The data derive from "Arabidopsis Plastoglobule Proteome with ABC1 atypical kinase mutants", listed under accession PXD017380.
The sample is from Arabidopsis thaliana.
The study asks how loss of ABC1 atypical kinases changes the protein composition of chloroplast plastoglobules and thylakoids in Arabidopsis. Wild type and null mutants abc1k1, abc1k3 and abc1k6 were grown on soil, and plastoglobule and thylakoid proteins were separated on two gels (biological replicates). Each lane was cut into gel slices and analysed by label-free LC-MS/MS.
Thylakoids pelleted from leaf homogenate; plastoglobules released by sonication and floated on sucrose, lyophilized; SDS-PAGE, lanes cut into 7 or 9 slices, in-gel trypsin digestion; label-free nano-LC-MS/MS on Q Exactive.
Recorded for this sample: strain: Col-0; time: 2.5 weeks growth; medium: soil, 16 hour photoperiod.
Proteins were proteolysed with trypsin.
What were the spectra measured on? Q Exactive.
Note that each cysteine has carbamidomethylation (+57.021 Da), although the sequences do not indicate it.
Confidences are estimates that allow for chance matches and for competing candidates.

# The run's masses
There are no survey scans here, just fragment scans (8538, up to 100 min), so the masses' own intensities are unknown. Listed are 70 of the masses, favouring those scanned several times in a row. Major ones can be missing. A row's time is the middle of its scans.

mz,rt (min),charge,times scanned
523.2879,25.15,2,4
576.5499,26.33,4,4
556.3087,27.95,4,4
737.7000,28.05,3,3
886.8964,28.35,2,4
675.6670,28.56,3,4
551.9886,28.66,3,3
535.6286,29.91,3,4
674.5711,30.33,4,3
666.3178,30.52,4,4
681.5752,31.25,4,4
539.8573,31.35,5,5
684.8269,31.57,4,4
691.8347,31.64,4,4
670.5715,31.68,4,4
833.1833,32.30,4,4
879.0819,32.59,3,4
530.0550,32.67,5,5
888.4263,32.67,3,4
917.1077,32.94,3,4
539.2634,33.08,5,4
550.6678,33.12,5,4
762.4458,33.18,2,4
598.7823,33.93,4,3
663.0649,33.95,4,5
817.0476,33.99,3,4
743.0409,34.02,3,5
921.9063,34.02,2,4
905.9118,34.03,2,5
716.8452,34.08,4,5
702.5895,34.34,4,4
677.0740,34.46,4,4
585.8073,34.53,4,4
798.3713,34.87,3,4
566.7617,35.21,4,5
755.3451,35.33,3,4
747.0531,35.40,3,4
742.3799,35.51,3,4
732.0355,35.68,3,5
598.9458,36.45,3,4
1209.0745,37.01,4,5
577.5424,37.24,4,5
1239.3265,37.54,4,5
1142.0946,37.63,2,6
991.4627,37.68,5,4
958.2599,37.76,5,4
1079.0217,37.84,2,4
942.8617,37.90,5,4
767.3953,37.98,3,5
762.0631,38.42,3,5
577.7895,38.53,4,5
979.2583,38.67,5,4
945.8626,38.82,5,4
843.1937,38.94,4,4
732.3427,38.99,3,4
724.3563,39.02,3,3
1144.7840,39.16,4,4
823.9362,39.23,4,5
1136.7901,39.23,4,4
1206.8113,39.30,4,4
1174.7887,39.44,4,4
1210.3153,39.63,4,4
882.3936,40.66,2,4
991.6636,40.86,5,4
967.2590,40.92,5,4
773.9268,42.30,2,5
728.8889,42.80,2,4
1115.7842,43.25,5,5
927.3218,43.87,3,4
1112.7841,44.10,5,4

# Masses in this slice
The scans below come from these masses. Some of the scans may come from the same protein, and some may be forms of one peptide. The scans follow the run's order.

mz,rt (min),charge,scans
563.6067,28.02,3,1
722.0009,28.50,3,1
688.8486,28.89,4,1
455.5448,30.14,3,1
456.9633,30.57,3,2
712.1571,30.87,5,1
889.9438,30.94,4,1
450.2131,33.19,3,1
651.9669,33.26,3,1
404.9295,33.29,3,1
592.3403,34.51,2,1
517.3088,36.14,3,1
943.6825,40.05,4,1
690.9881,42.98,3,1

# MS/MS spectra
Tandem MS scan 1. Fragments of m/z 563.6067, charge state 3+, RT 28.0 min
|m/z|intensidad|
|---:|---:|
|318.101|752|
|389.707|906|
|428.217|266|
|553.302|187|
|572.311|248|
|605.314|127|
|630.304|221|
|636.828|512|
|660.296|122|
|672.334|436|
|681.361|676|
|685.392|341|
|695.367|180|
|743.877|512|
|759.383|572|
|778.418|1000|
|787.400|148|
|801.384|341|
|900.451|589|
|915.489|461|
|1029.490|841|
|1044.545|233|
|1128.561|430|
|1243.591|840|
Fragment assignments: {"572.311": "y5", "636.828": "y11^2", "685.392": "y6", "743.877": "y13^2", "801.384": "y14^2", "915.489": "y8", "1044.545": "y9"}
Peptide: SDDVEVETELGRDPK
Posterior probability: 0.99

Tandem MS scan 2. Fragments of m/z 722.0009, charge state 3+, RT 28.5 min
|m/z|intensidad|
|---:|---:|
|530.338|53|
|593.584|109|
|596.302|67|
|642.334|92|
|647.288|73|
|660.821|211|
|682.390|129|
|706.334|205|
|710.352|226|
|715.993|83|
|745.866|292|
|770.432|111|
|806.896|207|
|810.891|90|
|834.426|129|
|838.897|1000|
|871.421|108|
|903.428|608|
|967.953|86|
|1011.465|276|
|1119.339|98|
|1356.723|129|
Fragment assignments: {"596.302": "y12^2", "642.334": "y8-CH4SO", "660.821": "y13^2", "706.334": "y8", "710.352": "y14^2", "715.993": "precursor-H2O^3", "745.866": "y15^2", "770.432": "y9-CH4SO", "834.426": "y9", "838.897": "y17^2", "871.421": "y18-CH4SO^2", "903.428": "y18^2", "967.953": "y19^2", "1011.465": "y20^2"}
Peptide: AASEEGEAVEEEVKGGGGM(+15.99)VGR
Posterior probability: 0.90

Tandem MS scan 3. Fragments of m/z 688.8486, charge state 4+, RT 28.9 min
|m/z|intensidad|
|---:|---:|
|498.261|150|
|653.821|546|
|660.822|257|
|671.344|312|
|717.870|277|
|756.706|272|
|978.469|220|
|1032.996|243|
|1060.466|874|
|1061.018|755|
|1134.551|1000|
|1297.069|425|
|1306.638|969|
Fragment assignments: {"653.821": "y12^2", "717.870": "y13^2", "756.706": "y22^3", "1061.018": "y21^2", "1134.551": "y22^2", "1306.638": "y12"}
Peptide: IKGWFGGGATDEVKPESPHSVEEAPK
Posterior probability: 0.60

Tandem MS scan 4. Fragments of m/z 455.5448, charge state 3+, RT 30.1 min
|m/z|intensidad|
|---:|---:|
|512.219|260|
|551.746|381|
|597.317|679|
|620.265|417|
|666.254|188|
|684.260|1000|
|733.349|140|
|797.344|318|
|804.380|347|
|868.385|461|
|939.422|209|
Fragment assignments: {"551.746": "y10^2", "620.265": "y6-CH4SO", "666.254": "y6-H2O", "684.260": "y6", "733.349": "y7-CH4SO", "797.344": "y7", "804.380": "y8-CH4SO", "868.385": "y8", "939.422": "y9"}
Peptide: YVYAAIGDPM(+15.99)PK with an aluminium ion in place of three protons (+23.958 Da); the site is not settled
Posterior probability: 0.40

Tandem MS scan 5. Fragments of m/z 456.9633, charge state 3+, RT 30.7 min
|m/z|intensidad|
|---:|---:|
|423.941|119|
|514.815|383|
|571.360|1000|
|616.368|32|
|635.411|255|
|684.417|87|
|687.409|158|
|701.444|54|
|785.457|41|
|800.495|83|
Fragment assignments: {"423.941": "y11^3", "514.815": "y9^2", "571.360": "y10^2", "635.411": "y11^2", "684.417": "y6-NH3", "701.444": "y6"}
Peptide: VKIDLVTGIVRR
Posterior probability: 0.90

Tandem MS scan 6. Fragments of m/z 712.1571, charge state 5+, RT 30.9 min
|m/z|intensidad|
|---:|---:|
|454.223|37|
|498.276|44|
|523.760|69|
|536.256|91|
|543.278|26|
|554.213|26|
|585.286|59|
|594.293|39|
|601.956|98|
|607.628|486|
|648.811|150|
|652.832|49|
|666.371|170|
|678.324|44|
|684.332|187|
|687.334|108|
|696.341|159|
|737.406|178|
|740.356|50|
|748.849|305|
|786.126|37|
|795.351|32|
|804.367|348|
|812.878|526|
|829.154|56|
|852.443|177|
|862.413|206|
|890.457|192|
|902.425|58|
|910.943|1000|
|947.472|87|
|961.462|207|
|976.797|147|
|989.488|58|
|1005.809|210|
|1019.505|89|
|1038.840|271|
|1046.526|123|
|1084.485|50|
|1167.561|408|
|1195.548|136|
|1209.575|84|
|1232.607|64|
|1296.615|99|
Fragment assignments: {"498.276": "y4", "523.760": "y10^2", "585.286": "int PVVSSD", "607.628": "y17^3", "648.811": "y12^2", "666.371": "y6", "684.332": "y13^2", "737.406": "y7", "748.849": "y14^2", "804.367": "y15-NH3^2", "812.878": "y15^2", "852.443": "y8", "862.413": "y16^2", "910.943": "y17^2", "976.797": "y27^3", "989.488": "y9", "1005.809": "y28^3", "1038.840": "y29^3", "1046.526": "y10", "1167.561": "y22^2", "1209.575": "y11", "1296.615": "y12"}
Peptide: VFPVVSSDYTKPTESVPVQEASYGHDAPAHSVR
Posterior probability: 0.99

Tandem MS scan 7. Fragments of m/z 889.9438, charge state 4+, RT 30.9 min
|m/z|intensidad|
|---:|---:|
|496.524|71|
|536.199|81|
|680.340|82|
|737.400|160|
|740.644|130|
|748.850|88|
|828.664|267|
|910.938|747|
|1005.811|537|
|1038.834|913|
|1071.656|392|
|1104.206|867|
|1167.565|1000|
The same neutral mass as scan 6, at another charge and at about the same time. Shared peaks include that scan's y14^2, y17^2, y22^2, y28^3 and y29^3.
Fragment assignments: {"748.850": "y14^2", "910.938": "y17^2", "1005.811": "y28^3", "1038.834": "y29^3", "1104.206": "y31^3", "1167.565": "y22^2"}
Peptide: VFPVVSSDYTKPTESVPVQEASYGHDAPAHSVR
Posterior probability: 0.60

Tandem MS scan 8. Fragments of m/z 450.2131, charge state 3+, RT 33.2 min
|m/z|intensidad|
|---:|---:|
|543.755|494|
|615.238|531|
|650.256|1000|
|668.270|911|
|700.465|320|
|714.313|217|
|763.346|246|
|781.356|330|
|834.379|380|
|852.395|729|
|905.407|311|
Fragment assignments: {"543.755": "y10^2", "650.256": "y6-H2O", "668.270": "y6", "763.346": "y7-H2O", "781.356": "y7", "834.379": "y8-H2O", "852.395": "y8", "905.407": "y9-H2O"}
Peptide: YVYAAIGDPMPK and an aluminium ion in place of three protons (+23.958 Da), position not fixed by the fragments
Posterior probability: 0.40

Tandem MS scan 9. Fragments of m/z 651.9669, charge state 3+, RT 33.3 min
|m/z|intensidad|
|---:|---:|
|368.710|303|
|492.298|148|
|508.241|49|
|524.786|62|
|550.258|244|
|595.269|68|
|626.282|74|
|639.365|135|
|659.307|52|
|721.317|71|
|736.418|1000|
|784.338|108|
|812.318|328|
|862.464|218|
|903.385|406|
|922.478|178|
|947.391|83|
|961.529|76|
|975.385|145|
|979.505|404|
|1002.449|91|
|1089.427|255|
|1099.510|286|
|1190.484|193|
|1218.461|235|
Fragment assignments: {"368.710": "y6^2", "492.298": "y4", "508.241": "b4", "595.269": "b5", "639.365": "y5", "736.418": "y6", "812.318": "b7", "922.478": "y8", "947.391": "a8", "975.385": "b8", "979.505": "y9", "1089.427": "b10", "1190.484": "a11", "1218.461": "b11"}
Peptide: RMYGSGCYGGEPFFVAR
Posterior probability: 0.99

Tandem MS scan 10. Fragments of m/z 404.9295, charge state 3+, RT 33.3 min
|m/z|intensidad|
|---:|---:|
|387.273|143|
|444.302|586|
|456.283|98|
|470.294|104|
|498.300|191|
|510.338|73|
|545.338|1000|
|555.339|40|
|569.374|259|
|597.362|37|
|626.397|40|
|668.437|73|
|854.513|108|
Fragment assignments: {"387.273": "y3", "456.283": "b4", "470.294": "b9^2", "545.338": "y5", "569.374": "b5", "626.397": "y6-H2O", "668.437": "b6", "854.513": "y8-H2O"}
Peptide: VKIDLVTGIVR
Posterior probability: 0.99

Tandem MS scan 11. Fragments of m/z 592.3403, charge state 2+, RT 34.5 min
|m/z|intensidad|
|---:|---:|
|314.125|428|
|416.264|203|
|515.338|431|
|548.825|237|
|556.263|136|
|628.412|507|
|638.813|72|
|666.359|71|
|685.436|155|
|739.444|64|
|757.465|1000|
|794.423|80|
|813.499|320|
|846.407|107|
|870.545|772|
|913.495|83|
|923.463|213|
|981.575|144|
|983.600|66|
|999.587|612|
Fragment assignments: {"416.264": "y4", "515.338": "y5", "548.825": "y10^2", "556.263": "b5", "628.412": "y6", "739.444": "y7-H2O", "757.465": "y7", "870.545": "y8", "981.575": "y9-H2O", "999.587": "y9"}
Peptide: SPELEIVAAVR
Posterior probability: 0.99

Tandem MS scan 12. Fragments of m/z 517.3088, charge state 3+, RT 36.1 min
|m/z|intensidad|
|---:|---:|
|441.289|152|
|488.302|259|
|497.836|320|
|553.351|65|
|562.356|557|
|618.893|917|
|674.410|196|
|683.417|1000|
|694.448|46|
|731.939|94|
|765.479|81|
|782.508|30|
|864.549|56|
Fragment assignments: {"441.289": "y8^2", "497.836": "y9^2", "553.351": "y10-H2O^2", "562.356": "y10^2", "618.893": "y11^2", "674.410": "y12-H2O^2", "683.417": "y12^2", "694.448": "y6-NH3", "731.939": "y13^2", "765.479": "y7-NH3", "782.508": "y7", "864.549": "y8-NH3"}
Peptide: SPELEIVAAVRLPR
Posterior probability: 0.99

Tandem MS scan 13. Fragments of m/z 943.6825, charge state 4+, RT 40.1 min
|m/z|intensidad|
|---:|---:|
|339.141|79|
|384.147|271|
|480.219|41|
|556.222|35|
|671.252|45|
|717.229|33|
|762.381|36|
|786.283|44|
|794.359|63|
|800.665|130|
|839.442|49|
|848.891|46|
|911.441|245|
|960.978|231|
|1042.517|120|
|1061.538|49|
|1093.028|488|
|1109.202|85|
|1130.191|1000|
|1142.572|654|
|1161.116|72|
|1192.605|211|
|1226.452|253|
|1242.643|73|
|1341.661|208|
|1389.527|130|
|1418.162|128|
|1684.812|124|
Fragment assignments: {"384.147": "b4", "480.219": "y4", "671.252": "int PEAEED", "839.442": "y7", "911.441": "y16^2", "960.978": "y17^2", "1042.517": "y18^2", "1093.028": "y19^2", "1130.191": "y30^3", "1142.572": "y20^2", "1226.452": "b12", "1341.661": "y12", "1389.527": "b13", "1684.812": "y15"}
Peptide: DPGNPEAEEDDGYVVTYVHDEVTGESKFLVM(+15.99)DAK
Posterior probability: 0.90

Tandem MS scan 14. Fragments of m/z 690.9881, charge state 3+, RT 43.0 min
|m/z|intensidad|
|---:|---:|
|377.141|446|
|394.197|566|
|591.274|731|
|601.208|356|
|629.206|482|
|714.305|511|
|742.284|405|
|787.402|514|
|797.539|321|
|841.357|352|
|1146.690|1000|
Fragment assignments: {"394.197": "y8^2", "591.274": "y6", "601.208": "a5", "629.206": "b5", "742.284": "b6", "787.402": "y8", "841.357": "b7"}
Peptide: MNMLDLVLEGGSPVGTDNGK with an aluminium ion in place of three protons (+23.958 Da) (unlocalised)
Posterior probability: 0.40

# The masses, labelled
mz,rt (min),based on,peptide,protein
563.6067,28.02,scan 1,SDDVEVETELGRDPK,RD29A
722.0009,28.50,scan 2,AASEEGEAVEEEVKGGGGM(+15.99)VGR,RD29A
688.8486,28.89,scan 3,IKGWFGGGATDEVKPESPHSVEEAPK (uncertain),"RD29A, if the peptide is right"
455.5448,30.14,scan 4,YVYAAIGDPM(+15.99)PK with an aluminium ion in place of three protons (+23.958 Da) (unlocalised) (only a guess),"CCD4, if the peptide is right"
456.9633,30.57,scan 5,VKIDLVTGIVRR,CCD4
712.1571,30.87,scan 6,VFPVVSSDYTKPTESVPVQEASYGHDAPAHSVR,RD29A
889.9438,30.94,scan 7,VFPVVSSDYTKPTESVPVQEASYGHDAPAHSVR (uncertain),"RD29A, if the peptide is right"
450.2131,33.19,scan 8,"YVYAAIGDPMPK plus an aluminium ion in place of three protons (+23.958 Da), site not determined (only a guess)","CCD4, if the peptide is right"
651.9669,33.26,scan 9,RMYGSGCYGGEPFFVAR,CCD4
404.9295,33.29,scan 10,VKIDLVTGIVR,CCD4
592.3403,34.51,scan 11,SPELEIVAAVR,CCD4
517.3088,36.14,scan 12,SPELEIVAAVRLPR,CCD4
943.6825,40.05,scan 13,DPGNPEAEEDDGYVVTYVHDEVTGESKFLVM(+15.99)DAK,CCD4
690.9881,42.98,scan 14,MNMLDLVLEGGSPVGTDNGK + an aluminium ion in place of three protons (+23.958 Da) (site open) (only a guess),"CCD4, if the peptide is right"

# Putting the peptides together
- Scans 1, 2 and 6: 3 peptides of Low-temperature-induced 78 kDa protein (RD29A, Q06738). These scans cover residues 101-133, 449-463 and 624-645 of its 710 residues. Scans 3 and 7 may belong here too.
- Scans 5, 9, 10, 11, 12 and 13: 6 peptides of Probable carotenoid cleavage dioxygenase 4, chloroplastic (CCD4, O49675). These scans cover residues 444-455 and 512-576 of its 595 residues. Scans 4, 8 and 14 may belong here too.